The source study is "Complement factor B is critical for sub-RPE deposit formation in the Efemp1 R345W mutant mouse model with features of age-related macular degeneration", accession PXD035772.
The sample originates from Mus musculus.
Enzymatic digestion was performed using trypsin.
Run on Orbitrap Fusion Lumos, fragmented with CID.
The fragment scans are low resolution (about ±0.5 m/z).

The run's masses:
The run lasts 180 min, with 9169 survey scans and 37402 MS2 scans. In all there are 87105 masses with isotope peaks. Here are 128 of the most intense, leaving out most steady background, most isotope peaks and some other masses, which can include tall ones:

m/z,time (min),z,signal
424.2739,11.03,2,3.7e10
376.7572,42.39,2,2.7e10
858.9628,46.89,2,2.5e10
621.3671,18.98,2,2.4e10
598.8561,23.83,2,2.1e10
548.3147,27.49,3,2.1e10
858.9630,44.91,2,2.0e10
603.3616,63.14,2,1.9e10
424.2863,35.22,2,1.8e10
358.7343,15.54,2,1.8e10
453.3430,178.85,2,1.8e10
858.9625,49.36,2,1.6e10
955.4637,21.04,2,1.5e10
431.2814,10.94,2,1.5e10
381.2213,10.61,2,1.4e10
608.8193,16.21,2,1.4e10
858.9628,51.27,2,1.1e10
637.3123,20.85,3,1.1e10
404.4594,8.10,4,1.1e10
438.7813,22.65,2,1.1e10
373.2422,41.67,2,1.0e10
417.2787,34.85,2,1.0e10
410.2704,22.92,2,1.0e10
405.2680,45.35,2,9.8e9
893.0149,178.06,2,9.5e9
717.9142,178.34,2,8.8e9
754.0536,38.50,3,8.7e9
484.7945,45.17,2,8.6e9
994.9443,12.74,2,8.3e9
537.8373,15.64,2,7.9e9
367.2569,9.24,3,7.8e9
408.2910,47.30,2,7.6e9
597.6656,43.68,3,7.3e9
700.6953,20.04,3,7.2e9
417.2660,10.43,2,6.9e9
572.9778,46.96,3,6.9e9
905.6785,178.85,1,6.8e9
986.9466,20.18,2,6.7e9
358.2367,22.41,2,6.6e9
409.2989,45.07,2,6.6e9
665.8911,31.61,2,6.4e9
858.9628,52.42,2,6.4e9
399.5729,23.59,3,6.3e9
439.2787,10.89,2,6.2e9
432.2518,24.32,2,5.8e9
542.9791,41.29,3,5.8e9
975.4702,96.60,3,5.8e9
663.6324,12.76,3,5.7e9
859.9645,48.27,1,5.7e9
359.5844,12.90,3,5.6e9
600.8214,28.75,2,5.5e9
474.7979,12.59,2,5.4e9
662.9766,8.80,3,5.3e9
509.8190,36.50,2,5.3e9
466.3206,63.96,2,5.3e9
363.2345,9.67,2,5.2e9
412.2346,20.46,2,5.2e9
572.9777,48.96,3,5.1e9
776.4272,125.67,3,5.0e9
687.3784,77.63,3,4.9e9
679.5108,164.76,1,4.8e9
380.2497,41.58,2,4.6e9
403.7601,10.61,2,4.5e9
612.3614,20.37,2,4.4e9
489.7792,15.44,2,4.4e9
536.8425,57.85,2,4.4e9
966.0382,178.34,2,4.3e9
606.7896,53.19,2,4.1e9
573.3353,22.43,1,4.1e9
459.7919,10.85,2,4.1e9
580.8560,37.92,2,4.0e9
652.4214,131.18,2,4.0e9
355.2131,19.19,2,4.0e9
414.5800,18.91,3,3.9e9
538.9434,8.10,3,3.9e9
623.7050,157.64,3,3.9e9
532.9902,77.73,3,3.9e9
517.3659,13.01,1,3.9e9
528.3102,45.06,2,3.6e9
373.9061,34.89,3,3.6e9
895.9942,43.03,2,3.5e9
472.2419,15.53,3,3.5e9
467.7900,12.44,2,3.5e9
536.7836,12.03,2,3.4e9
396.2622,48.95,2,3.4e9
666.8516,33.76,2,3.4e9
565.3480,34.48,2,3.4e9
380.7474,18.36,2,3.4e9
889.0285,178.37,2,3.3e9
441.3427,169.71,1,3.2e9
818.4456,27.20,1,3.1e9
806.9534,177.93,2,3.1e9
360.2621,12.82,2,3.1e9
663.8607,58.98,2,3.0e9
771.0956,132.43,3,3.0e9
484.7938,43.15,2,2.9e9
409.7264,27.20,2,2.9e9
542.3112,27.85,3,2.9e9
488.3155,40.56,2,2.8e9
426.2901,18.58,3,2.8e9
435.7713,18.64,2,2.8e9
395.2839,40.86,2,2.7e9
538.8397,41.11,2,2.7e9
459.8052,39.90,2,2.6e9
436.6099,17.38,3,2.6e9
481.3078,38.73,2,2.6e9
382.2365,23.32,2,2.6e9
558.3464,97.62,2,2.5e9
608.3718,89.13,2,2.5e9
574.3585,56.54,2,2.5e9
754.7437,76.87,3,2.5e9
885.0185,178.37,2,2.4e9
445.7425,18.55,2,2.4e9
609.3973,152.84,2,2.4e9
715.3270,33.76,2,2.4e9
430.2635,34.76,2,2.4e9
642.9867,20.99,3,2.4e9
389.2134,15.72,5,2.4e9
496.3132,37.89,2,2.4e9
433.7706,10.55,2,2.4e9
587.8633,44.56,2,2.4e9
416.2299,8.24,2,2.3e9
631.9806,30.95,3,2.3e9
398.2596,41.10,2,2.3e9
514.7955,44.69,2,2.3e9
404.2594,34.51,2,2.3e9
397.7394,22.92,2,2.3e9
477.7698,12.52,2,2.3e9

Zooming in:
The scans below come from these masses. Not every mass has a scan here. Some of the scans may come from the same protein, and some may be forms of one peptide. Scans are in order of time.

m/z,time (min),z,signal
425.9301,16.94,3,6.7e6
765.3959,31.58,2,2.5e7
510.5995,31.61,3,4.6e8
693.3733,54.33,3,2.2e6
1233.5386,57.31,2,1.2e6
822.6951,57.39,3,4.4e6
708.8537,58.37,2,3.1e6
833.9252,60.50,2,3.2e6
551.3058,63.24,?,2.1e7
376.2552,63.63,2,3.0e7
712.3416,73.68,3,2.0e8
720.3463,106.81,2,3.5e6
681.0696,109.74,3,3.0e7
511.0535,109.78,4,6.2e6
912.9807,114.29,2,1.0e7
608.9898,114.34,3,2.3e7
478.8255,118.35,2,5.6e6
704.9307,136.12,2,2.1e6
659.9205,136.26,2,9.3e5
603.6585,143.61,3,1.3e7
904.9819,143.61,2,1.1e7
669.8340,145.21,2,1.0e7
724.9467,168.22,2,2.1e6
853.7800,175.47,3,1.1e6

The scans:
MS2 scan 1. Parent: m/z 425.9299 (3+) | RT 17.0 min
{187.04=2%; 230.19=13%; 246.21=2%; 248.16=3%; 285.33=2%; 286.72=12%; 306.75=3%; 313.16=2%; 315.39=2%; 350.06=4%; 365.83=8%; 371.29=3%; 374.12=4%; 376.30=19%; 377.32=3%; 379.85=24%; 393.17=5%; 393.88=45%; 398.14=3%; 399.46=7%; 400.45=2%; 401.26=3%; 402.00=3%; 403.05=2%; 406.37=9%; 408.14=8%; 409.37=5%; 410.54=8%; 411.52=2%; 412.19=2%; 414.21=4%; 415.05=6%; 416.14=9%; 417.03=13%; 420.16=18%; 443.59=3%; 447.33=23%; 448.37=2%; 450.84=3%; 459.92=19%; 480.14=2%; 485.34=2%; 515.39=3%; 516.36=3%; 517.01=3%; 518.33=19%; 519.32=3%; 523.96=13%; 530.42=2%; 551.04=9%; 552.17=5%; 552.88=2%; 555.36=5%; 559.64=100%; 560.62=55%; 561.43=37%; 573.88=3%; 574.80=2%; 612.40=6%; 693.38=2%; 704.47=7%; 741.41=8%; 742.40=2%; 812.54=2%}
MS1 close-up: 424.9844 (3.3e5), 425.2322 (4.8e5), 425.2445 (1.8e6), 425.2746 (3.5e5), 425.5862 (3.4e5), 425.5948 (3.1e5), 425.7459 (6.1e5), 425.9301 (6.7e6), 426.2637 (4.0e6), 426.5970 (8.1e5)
What each peak is:
376.30	y1
447.33	y2
518.33	y3
704.47	y5
416.14	b2
286.72	b3++
379.85	b5++
450.84	b7++
555.36	b3-NH3
741.41	b5-NH3
406.37	b6-H2O++
420.16	parent-H2O+++
377.32	y1 13C
448.37	y2 13C
519.32	y3 13C
742.40	b5-NH3 13C
Leading candidate: [TMT6plex]-SVRGEAAK[TMT6plex], probability 99%
From: DnaJ homolog subfamily B member 2 (Dnajb2, Q9QYI5)

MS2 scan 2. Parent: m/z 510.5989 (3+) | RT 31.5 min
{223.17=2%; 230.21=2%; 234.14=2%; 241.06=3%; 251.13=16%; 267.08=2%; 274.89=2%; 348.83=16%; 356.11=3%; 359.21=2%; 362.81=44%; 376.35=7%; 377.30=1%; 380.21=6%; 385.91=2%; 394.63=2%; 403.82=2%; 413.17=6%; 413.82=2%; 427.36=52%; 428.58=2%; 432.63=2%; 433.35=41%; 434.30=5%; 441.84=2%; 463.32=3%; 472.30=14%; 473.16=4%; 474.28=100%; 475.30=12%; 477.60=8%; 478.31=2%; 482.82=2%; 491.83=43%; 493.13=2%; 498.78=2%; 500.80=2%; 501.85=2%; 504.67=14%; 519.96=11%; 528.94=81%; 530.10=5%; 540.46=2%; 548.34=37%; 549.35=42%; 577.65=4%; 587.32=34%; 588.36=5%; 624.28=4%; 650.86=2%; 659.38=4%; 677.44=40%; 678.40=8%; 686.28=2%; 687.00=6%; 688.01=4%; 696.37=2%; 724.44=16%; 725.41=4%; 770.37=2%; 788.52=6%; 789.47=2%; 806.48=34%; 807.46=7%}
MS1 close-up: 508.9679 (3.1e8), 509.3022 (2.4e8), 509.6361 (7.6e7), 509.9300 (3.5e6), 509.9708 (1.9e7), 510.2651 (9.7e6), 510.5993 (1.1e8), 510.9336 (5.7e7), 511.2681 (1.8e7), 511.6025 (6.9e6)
What each peak is:
376.35	y1
433.35	y2
548.34	y3
677.44	y4
806.48	y5
472.30	y6++
528.94	y7++
474.28	b2
587.32	b3
724.44	b4
362.81	b4++
427.36	b5++
491.83	b6++
549.35	b7++
659.38	y4-H2O
519.96	y7-H2O++
504.67	parent-H2O+++
377.30	y1 13C
434.30	y2 13C
475.30	b2 13C
588.36	b3 13C
678.40	y4 13C
725.41	b4 13C
807.46	y5 13C
Leading candidate: [TMT6plex]-EDLHEEDGK[TMT6plex], probability 99%
From: High mobility group nucleosome-binding domain-containing protein 5 (Hmgn5, Q9JL35)

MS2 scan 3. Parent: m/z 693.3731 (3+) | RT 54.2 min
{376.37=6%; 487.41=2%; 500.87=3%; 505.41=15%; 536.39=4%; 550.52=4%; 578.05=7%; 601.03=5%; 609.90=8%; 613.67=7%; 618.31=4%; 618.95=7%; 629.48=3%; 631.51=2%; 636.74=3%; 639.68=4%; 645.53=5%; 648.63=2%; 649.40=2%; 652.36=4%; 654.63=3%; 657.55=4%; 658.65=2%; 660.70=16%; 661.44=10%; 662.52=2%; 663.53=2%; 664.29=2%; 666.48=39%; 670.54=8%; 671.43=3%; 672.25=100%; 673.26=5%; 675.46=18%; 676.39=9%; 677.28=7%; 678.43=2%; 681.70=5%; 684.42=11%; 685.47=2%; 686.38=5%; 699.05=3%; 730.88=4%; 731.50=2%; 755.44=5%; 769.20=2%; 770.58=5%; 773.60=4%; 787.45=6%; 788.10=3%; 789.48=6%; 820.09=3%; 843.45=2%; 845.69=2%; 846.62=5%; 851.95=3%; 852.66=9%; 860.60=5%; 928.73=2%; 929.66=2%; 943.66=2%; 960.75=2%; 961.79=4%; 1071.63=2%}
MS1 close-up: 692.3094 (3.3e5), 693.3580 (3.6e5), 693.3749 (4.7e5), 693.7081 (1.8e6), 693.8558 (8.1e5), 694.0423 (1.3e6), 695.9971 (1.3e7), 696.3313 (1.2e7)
What each peak is:
376.37	y1
505.41	y2
675.46	y4
789.48	y5
860.60	y6
500.87	b7++
1071.63	b8
536.39	b8++
609.90	b9++
787.45	b13++
851.95	b14++
487.41	y2-H2O
676.39	y4 13C
Leading candidate: [TMT6plex]-RLNEGNSAM[Oxidation]ANGIEK[TMT6plex], probability 99%
From: Septin-9 (Septin9, Q80UG5)

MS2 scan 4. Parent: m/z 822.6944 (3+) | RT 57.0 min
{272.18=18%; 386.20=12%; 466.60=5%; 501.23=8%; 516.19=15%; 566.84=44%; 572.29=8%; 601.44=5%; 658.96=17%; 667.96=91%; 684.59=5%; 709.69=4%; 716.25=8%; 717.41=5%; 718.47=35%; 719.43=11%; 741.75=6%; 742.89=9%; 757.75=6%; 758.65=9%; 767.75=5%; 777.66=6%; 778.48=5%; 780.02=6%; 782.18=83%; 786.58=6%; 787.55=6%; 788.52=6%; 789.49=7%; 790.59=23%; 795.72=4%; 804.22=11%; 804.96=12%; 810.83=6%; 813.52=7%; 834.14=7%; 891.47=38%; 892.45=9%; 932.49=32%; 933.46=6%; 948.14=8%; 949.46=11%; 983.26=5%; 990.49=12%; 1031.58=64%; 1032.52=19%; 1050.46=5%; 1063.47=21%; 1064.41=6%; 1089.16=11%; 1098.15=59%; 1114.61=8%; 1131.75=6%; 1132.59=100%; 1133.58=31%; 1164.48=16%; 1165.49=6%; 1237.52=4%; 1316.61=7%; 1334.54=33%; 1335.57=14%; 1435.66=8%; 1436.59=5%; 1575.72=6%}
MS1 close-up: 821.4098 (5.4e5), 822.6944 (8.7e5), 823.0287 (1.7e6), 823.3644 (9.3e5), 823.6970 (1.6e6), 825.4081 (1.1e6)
What each peak is:
272.18	y2
386.20	y3
501.23	y4
572.29	y5
891.47	y8
990.49	y9
1237.52	y11
1334.54	y12
667.96	y12++
1435.66	y13
718.47	y13++
767.75	y14++
601.44	b3
716.25	b4
932.49	b6
1031.58	b7
1132.59	b8
1575.72	b12
788.52	b12++
948.14	b15++
1098.15	b18++
1114.61	b8-H2O
1089.16	b18-H2O++
566.84	b8++ or y10-H2O++
658.96	b10++ or y12-H2O++
892.45	y8 13C
1032.52	b7 13C
1133.58	b8 13C
1335.57	y12 13C
1436.59	y13 13C
Leading candidate: [TMT6plex]-NQEDSEVTPSC[Carbamidomethyl]VGDM[Oxidation]ADNPR, probability 99%
From: Septin-9 (Septin9, Q80UG5)

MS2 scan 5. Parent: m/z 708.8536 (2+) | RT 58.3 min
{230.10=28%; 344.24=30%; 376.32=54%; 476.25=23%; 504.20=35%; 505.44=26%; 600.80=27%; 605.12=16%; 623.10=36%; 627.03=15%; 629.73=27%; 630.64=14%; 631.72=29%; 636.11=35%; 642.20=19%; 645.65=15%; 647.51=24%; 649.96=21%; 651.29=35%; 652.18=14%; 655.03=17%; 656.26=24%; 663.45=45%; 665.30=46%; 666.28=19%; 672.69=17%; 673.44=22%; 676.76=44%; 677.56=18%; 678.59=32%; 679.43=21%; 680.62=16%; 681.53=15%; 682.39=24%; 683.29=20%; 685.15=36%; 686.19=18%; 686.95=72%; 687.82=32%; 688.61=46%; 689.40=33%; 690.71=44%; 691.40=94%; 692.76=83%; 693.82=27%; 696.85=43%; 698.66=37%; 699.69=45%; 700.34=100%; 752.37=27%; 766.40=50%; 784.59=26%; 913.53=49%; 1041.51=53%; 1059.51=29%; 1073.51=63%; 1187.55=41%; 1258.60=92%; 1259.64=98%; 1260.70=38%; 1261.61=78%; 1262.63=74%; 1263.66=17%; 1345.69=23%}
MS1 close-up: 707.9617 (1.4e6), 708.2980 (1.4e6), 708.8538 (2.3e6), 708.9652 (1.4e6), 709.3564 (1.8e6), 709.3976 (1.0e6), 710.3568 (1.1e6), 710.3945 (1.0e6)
What each peak is:
376.32	y1
665.30	y3
766.40	y4
913.53	y5
1073.51	y6
344.24	b1
504.20	b2
651.29	b3
752.37	b4
1041.51	b6
476.25	a2
699.69	parent-H2O++
652.18	b3 13C
666.28	y3 13C
Leading candidate: [TMT6plex]-NC[Carbamidomethyl]FTC[Carbamidomethyl]EK[TMT6plex], probability 99%
From: Dihydropyrimidine dehydrogenase [NADP(+)] (Dpyd, Q8CHR6)

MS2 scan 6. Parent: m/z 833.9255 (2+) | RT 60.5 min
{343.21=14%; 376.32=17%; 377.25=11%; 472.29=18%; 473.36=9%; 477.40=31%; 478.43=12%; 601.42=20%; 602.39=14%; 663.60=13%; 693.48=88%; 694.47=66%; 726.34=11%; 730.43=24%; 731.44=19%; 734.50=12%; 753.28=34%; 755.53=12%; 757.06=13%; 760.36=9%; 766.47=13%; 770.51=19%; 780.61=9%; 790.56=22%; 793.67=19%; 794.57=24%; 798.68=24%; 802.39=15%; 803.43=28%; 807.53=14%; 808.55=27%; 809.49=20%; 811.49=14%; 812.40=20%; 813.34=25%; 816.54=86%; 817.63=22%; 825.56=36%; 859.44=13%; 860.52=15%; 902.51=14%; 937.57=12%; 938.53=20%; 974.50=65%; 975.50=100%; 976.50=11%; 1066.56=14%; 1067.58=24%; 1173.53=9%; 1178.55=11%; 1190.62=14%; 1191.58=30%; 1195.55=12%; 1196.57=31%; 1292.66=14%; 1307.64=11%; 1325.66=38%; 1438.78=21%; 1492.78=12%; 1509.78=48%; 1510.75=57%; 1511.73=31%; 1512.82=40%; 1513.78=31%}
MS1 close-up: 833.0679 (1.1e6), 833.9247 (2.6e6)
What each peak is:
376.32	y1
477.40	y2
693.48	y4
808.55	y5
937.57	y6
1066.56	y7
1195.55	y8
343.21	b1
472.29	b2
601.42	b3
730.43	b4
859.44	b5
974.50	b6
1190.62	b8
1178.55	y8-NH3
1307.64	y9-NH3
478.43	y2 13C
Leading candidate: [TMT6plex]-LEEEEDSETK[TMT6plex], probability 99%
From: Vacuolar protein sorting-associated protein 33B (Vps33b, P59016)

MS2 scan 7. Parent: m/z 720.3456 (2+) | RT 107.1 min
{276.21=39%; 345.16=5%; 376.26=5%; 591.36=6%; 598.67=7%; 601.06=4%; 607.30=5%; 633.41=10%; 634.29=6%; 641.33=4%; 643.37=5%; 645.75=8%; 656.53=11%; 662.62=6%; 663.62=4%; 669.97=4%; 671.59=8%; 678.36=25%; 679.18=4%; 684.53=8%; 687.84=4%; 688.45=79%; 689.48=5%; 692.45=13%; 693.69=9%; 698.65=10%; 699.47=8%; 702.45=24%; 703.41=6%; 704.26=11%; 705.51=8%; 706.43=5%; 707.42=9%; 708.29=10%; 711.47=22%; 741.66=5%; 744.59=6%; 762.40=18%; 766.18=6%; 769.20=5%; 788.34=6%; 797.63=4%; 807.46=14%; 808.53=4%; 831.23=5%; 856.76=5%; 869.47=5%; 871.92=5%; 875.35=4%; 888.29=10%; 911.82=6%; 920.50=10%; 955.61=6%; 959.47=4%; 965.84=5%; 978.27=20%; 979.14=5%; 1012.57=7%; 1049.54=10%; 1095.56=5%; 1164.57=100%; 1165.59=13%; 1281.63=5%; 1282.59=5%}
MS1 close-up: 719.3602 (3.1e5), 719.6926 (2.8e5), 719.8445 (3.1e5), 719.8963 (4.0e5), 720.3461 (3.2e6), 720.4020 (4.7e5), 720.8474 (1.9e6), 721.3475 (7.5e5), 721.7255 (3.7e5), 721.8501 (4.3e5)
What each peak is:
276.21	y2
633.41	y5
762.40	y6
1095.56	y9
345.16	b1
678.36	b4
807.46	b5
920.50	b6
1049.54	b7
1164.57	b8
711.47	parent-H2O++
634.29	y5 13C
679.18	b4 13C
808.53	b5 13C
1165.59	b8 13C
Leading candidate: [TMT6plex]-DAFDEIEDTR, probability 99%
From: Beta-gamma crystallin domain containing 3 (Crybg3, A0A338P6N4)

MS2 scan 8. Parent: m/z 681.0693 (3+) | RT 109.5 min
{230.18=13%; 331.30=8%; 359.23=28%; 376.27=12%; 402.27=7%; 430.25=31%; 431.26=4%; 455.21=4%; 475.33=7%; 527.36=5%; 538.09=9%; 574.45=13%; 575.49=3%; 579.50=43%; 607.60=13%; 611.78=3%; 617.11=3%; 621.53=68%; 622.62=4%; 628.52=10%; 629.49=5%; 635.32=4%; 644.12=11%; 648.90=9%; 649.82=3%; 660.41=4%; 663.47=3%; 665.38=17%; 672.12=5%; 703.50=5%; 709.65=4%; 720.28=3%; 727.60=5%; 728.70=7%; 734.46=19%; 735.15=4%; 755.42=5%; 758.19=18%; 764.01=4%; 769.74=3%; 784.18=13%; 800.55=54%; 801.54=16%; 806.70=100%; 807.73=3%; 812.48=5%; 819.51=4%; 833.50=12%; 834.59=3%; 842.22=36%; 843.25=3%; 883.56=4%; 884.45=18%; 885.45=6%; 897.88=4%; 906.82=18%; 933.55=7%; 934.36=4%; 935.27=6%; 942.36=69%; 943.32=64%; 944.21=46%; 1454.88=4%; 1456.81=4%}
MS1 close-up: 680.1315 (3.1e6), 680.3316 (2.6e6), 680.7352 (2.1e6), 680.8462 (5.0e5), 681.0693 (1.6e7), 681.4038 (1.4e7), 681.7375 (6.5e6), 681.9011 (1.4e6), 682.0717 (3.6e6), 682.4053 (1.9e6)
What each peak is:
376.27	y1
475.33	y2
574.45	y3
703.50	y4
800.55	y5
579.50	y6++
644.12	y7++
709.65	y8++
758.19	y9++
806.70	y10++
538.09	y10+++
842.22	y11++
359.23	b1
430.25	b2
527.36	b3
755.42	b5
884.45	b6
621.53	b7++
734.46	b9++
784.18	b10++
331.30	a1
402.27	a2
431.26	b2 13C
575.49	y3 13C
801.54	y5 13C
885.45	b6 13C
Leading candidate: [TMT6plex]-EAPPMEK[TMT6plex]PEVVK[TMT6plex], probability 99%
From: Small ribosomal subunit protein uS19 (Rps15, P62843)

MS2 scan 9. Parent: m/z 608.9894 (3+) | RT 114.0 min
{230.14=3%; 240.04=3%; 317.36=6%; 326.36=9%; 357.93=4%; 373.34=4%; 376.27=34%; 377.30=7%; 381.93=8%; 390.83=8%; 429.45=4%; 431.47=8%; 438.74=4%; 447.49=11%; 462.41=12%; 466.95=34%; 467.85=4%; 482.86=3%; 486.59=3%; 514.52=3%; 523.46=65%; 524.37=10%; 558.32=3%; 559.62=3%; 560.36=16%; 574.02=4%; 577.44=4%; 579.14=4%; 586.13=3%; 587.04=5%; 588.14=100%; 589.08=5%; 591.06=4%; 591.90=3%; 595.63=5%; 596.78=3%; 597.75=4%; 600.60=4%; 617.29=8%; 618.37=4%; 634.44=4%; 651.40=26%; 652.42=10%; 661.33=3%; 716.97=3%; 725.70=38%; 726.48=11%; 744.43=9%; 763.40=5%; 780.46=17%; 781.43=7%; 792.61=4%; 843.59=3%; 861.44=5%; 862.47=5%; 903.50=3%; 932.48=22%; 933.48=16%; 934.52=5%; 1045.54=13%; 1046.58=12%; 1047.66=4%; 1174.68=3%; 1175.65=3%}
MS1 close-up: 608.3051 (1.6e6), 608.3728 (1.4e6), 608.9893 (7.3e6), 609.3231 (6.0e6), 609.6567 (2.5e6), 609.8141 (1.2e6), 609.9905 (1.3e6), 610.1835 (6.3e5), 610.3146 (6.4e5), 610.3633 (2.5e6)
What each peak is:
376.27	y1
651.40	y3
326.36	y3++
780.46	y4
390.83	y4++
447.49	y5++
482.86	y6++
617.29	b4
861.44	b6
932.48	b7
466.95	b7++
1045.54	b8
1174.68	b9
588.14	b9++
725.70	b11++
763.40	y4-NH3
523.46	b8++ or y2
377.30	y1 13C
618.37	b4 13C
652.42	y3 13C
781.43	y4 13C
933.48	b7 13C
1175.65	b9 13C
Leading candidate: [TMT6plex]-QDGSPFAIEQM[Oxidation]K[TMT6plex], probability 99%
From: 3-hydroxyisobutyryl-CoA hydrolase, mitochondrial (Hibch, Q8QZS1)

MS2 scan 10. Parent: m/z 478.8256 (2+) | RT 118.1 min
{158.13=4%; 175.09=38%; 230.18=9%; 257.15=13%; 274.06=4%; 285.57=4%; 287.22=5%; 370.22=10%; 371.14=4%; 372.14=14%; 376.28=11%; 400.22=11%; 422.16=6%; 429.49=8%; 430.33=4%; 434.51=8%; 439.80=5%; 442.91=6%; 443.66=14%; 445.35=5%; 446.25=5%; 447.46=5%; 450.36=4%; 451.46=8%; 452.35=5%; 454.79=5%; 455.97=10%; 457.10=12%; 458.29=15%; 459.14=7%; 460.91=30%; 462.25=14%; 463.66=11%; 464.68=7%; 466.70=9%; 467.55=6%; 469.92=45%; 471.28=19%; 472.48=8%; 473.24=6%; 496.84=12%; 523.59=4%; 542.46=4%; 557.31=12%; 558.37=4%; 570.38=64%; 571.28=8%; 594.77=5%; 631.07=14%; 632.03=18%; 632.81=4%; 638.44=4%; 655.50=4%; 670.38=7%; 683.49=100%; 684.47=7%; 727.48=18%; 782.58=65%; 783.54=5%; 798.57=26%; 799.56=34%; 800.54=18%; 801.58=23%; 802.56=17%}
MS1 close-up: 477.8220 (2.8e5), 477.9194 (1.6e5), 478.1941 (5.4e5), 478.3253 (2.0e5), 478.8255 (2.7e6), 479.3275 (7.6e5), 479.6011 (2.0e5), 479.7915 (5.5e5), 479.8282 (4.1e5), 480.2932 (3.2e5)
What each peak is:
175.09	y1
274.06	y2
557.31	y5
670.38	y6
287.22	b1
400.22	b2
471.28	b3
570.38	b4
683.49	b5
782.58	b6
158.13	y1-NH3
257.15	y2-NH3
370.22	y3-NH3
469.92	parent-H2O++
558.37	y5 13C
571.28	b4 13C
684.47	b5 13C
783.54	b6 13C
Leading candidate: [TMT6plex]-GLAVLVR, probability 60%; else [TMT6plex]-GIAVLVR, probability 15%; else something unlisted, probability 25%
The I/L forms fit the peaks equally well.
From: 4'-phosphopantetheine phosphatase (Pank4, Q80YV4), if the peptide is right

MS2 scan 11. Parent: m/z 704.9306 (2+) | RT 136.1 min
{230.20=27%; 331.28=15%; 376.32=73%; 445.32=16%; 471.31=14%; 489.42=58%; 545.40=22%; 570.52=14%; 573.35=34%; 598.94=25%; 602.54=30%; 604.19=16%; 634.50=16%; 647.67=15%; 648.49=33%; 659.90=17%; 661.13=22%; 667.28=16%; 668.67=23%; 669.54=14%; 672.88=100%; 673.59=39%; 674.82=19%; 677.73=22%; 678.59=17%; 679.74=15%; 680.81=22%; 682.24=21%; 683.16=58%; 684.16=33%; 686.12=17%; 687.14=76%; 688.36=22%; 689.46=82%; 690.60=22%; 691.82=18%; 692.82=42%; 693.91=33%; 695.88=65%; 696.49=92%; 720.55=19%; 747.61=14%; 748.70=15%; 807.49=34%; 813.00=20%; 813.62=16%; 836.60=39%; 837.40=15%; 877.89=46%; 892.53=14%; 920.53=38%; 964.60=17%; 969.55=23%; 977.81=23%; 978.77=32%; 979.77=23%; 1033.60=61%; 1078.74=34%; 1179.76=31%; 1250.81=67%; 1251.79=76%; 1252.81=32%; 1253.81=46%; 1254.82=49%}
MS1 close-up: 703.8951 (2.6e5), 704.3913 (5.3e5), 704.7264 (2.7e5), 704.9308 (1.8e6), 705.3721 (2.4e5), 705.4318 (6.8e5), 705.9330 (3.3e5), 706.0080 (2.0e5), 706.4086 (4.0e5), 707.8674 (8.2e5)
What each peak is:
376.32	y1
489.42	y2
602.54	y3
689.46	y4
836.60	y5
964.60	y6
1078.74	y7
331.28	b1
445.32	b2
573.35	b3
720.55	b4
807.49	b5
920.53	b6
1033.60	b7
471.31	y2-H2O
545.40	a3
892.53	a6
695.88	parent-H2O++
690.60	y4 13C
837.40	y5 13C
Leading candidate: [TMT6plex]-TNQFSILK[TMT6plex], probability 99%
From: N-acetylated alpha-linked acidic dipeptidase-like 2 (Naaladl2, A0A0N4SUJ3)

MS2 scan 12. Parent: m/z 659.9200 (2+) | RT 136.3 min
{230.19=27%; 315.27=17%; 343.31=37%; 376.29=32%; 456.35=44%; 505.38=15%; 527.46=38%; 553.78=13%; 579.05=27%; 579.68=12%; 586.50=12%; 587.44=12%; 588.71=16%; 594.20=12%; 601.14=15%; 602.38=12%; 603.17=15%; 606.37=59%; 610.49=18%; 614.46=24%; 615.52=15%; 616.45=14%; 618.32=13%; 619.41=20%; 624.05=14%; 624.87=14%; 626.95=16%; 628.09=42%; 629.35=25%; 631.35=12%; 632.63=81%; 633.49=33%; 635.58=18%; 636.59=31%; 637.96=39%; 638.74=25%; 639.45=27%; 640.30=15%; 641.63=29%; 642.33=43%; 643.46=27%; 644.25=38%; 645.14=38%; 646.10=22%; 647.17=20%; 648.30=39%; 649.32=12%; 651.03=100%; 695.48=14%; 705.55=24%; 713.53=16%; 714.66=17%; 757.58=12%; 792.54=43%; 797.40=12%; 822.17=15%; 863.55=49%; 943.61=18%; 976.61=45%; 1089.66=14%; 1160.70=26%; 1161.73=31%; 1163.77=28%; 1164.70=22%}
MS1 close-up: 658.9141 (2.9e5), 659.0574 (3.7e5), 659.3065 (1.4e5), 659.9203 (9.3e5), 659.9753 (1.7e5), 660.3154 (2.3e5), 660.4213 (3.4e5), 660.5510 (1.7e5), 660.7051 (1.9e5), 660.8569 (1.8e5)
What each peak is:
376.29	y1
505.38	y2
606.37	y3
705.55	y4
792.54	y5
863.55	y6
976.61	y7
343.31	b1
456.35	b2
527.46	b3
614.46	b4
713.53	b5
943.61	b7
695.48	b5-H2O
315.27	a1
651.03	parent-H2O++
Leading candidate: [TMT6plex]-LLASVTEK[TMT6plex], probability 99%
From: Glutamate receptor interacting protein 2 (Grip2, G3XA20)

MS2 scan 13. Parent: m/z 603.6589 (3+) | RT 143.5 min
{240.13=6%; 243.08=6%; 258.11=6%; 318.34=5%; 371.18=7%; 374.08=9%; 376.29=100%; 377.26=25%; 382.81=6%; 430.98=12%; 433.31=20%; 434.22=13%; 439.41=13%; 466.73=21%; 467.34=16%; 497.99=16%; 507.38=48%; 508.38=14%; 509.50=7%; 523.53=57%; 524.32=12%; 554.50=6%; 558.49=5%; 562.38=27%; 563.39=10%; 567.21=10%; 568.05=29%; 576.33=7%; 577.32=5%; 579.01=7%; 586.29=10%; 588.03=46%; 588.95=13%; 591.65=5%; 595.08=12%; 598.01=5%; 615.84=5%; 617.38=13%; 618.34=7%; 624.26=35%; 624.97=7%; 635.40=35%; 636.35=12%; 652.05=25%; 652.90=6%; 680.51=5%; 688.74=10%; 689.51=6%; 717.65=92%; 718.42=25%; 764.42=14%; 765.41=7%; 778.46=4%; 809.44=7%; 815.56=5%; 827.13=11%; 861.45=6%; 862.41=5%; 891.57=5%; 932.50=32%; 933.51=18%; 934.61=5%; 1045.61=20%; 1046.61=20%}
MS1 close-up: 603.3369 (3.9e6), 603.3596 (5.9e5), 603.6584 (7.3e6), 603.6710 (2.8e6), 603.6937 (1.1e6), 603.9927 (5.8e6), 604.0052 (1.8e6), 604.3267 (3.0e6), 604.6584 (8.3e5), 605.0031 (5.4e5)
Against scan 9, this peptide measures about 15.99 Da lighter. Recurring here: that scan's b4, b6, b7, b7++, b8, b9++ and y1. Shifted by that mass, divided by the ion's charge: scan 9's b11++ to 717.65, y3 to 635.40, y3++ to 318.34, y4 to 764.42, y4++ to 382.81.
What each peak is:
376.29	y1
507.38	y2
635.40	y3
318.34	y3++
764.42	y4
382.81	y4++
439.41	y5++
617.38	b4
861.45	b6
932.50	b7
466.73	b7++
1045.61	b8
523.53	b8++
588.03	b9++
652.05	b10++
717.65	b11++
579.01	b9-H2O++
377.26	y1 13C
508.38	y2 13C
636.35	y3 13C
765.41	y4 13C
933.51	b7 13C
Leading candidate: [TMT6plex]-QDGSPFAIEQMK[TMT6plex], probability 99%
From: 3-hydroxyisobutyryl-CoA hydrolase, mitochondrial (Hibch, Q8QZS1)

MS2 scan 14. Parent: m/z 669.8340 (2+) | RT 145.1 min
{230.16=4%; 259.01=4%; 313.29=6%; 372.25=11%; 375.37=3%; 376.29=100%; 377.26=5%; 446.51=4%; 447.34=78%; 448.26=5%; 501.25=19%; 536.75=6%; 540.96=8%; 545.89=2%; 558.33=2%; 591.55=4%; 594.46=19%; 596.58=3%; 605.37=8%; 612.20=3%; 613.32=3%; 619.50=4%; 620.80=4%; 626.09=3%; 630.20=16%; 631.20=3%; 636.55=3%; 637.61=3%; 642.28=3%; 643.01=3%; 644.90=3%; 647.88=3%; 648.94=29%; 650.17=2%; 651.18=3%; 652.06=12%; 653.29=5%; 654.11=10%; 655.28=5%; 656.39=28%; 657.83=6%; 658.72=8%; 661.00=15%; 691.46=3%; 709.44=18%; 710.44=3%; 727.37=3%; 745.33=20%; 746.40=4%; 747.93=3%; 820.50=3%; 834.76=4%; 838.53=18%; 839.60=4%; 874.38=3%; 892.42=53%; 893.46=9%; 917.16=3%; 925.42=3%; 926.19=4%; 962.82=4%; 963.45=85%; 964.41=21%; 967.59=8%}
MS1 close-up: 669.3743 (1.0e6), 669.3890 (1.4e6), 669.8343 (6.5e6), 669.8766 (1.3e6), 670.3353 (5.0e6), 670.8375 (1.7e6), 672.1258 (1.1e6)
What each peak is:
376.29	y1
447.34	y2
594.46	y3
709.44	y4
838.53	y5
967.59	y6
605.37	y8++
372.25	b3
501.25	b4
630.20	b5
745.33	b6
892.42	b7
963.45	b8
691.46	y4-H2O
820.50	y5-H2O
612.20	b5-H2O
727.37	b6-H2O
874.38	b7-H2O
661.00	parent-H2O++
377.26	y1 13C
448.26	y2 13C
631.20	b5 13C
710.44	y4 13C
746.40	b6 13C
839.60	y5 13C
893.46	b7 13C
964.41	b8 13C
Leading candidate: [Acetyl]-SELEEDFAK[TMT6plex], probability 99%
From: cGMP-dependent protein kinase 1 (Prkg1, P0C605)

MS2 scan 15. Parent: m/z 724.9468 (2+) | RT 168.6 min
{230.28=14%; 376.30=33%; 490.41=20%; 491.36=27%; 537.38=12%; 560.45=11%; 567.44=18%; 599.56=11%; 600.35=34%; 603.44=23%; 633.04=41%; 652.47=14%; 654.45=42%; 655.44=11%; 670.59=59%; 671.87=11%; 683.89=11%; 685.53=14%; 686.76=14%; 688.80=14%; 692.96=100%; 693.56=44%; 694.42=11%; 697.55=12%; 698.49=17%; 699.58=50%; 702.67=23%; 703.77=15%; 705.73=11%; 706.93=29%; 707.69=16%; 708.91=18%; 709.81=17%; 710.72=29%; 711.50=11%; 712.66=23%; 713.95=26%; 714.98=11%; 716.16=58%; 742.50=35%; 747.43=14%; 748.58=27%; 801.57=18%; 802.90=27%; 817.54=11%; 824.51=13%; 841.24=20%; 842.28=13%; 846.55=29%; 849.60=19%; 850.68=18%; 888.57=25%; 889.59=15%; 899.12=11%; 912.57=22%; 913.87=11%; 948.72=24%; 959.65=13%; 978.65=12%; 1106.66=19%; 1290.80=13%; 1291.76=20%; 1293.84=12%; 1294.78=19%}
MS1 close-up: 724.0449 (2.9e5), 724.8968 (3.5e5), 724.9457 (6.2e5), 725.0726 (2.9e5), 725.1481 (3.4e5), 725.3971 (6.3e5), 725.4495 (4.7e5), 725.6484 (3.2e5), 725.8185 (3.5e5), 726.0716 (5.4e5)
What each peak is:
376.30	y1
490.41	y2
603.44	y3
849.60	y5
978.65	y6
1106.66	y7
600.35	b3
747.43	b4
846.55	b5
959.65	b6
716.16	parent-H2O++
Leading candidate: [TMT6plex]-LQEFVLNK[TMT6plex], probability 99%
From: Histone deacetylase 4 (Hdac4, Q6NZM9)

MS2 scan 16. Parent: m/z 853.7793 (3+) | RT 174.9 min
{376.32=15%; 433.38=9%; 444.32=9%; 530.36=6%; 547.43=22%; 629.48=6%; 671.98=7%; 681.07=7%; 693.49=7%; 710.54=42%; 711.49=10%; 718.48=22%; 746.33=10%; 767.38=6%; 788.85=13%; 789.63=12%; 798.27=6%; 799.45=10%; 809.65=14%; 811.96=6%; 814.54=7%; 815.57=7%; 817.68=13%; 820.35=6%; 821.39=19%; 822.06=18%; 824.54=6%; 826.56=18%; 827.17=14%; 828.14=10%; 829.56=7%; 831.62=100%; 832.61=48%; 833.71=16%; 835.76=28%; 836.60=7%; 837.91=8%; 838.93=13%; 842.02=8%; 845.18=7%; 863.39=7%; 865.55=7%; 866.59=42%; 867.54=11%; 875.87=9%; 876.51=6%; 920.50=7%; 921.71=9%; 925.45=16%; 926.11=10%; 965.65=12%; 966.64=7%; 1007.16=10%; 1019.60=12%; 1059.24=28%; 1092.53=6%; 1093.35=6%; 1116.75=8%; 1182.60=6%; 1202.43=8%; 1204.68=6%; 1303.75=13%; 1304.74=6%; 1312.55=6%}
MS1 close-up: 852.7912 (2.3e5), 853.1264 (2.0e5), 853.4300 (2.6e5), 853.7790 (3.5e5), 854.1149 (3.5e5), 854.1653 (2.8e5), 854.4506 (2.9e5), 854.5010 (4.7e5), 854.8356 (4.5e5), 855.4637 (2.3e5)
What each peak is: none
Leading candidate: unassigned

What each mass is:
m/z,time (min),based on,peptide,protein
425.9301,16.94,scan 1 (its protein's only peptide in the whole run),[TMT6plex]-SVRGEAAK[TMT6plex],Dnajb2 (rests on one peptide)
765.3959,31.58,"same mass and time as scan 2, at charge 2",[TMT6plex]-EDLHEEDGK[TMT6plex],Hmgn5
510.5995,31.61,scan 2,[TMT6plex]-EDLHEEDGK[TMT6plex],Hmgn5
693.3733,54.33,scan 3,[TMT6plex]-RLNEGNSAM[Oxidation]ANGIEK[TMT6plex],Septin9
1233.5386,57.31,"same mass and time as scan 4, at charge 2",[TMT6plex]-NQEDSEVTPSC[Carbamidomethyl]VGDM[Oxidation]ADNPR,Septin9
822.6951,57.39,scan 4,[TMT6plex]-NQEDSEVTPSC[Carbamidomethyl]VGDM[Oxidation]ADNPR,Septin9
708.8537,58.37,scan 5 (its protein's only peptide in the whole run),[TMT6plex]-NC[Carbamidomethyl]FTC[Carbamidomethyl]EK[TMT6plex],Dpyd (rests on one peptide)
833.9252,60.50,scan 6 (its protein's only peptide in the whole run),[TMT6plex]-LEEEEDSETK[TMT6plex],Vps33b (rests on one peptide)
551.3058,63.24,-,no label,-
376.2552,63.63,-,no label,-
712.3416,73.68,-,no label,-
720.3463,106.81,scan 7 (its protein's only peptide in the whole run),[TMT6plex]-DAFDEIEDTR,Crybg3 (rests on one peptide)
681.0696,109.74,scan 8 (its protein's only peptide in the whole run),[TMT6plex]-EAPPMEK[TMT6plex]PEVVK[TMT6plex],Rps15 (rests on one peptide)
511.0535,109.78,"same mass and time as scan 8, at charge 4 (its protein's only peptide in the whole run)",[TMT6plex]-EAPPMEK[TMT6plex]PEVVK[TMT6plex],Rps15 (rests on one peptide)
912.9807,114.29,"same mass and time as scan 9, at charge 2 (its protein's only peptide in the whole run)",[TMT6plex]-QDGSPFAIEQM[Oxidation]K[TMT6plex],Hibch (rests on one peptide)
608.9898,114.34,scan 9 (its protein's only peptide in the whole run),[TMT6plex]-QDGSPFAIEQM[Oxidation]K[TMT6plex],Hibch (rests on one peptide)
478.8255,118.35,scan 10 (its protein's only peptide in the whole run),[TMT6plex]-GLAVLVR (uncertain),"Pank4, if the peptide is right (rests on one peptide)"
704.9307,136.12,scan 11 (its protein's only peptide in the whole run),[TMT6plex]-TNQFSILK[TMT6plex],Naaladl2 (rests on one peptide)
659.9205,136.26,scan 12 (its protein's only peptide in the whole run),[TMT6plex]-LLASVTEK[TMT6plex],Grip2 (rests on one peptide)
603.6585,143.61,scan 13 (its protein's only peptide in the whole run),[TMT6plex]-QDGSPFAIEQMK[TMT6plex],Hibch (rests on one peptide)
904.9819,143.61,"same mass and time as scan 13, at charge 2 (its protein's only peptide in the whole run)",[TMT6plex]-QDGSPFAIEQMK[TMT6plex],Hibch (rests on one peptide)
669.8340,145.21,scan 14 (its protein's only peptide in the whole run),[Acetyl]-SELEEDFAK[TMT6plex],Prkg1 (rests on one peptide)
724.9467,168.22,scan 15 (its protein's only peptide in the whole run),[TMT6plex]-LQEFVLNK[TMT6plex],Hdac4 (rests on one peptide)
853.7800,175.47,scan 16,no label,-

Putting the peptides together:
- Scans 3 and 4: 2 peptides of Septin-9 (Septin9, Q80UG5). These scans cover residues 236-255 and 562-576 of its 583 residues.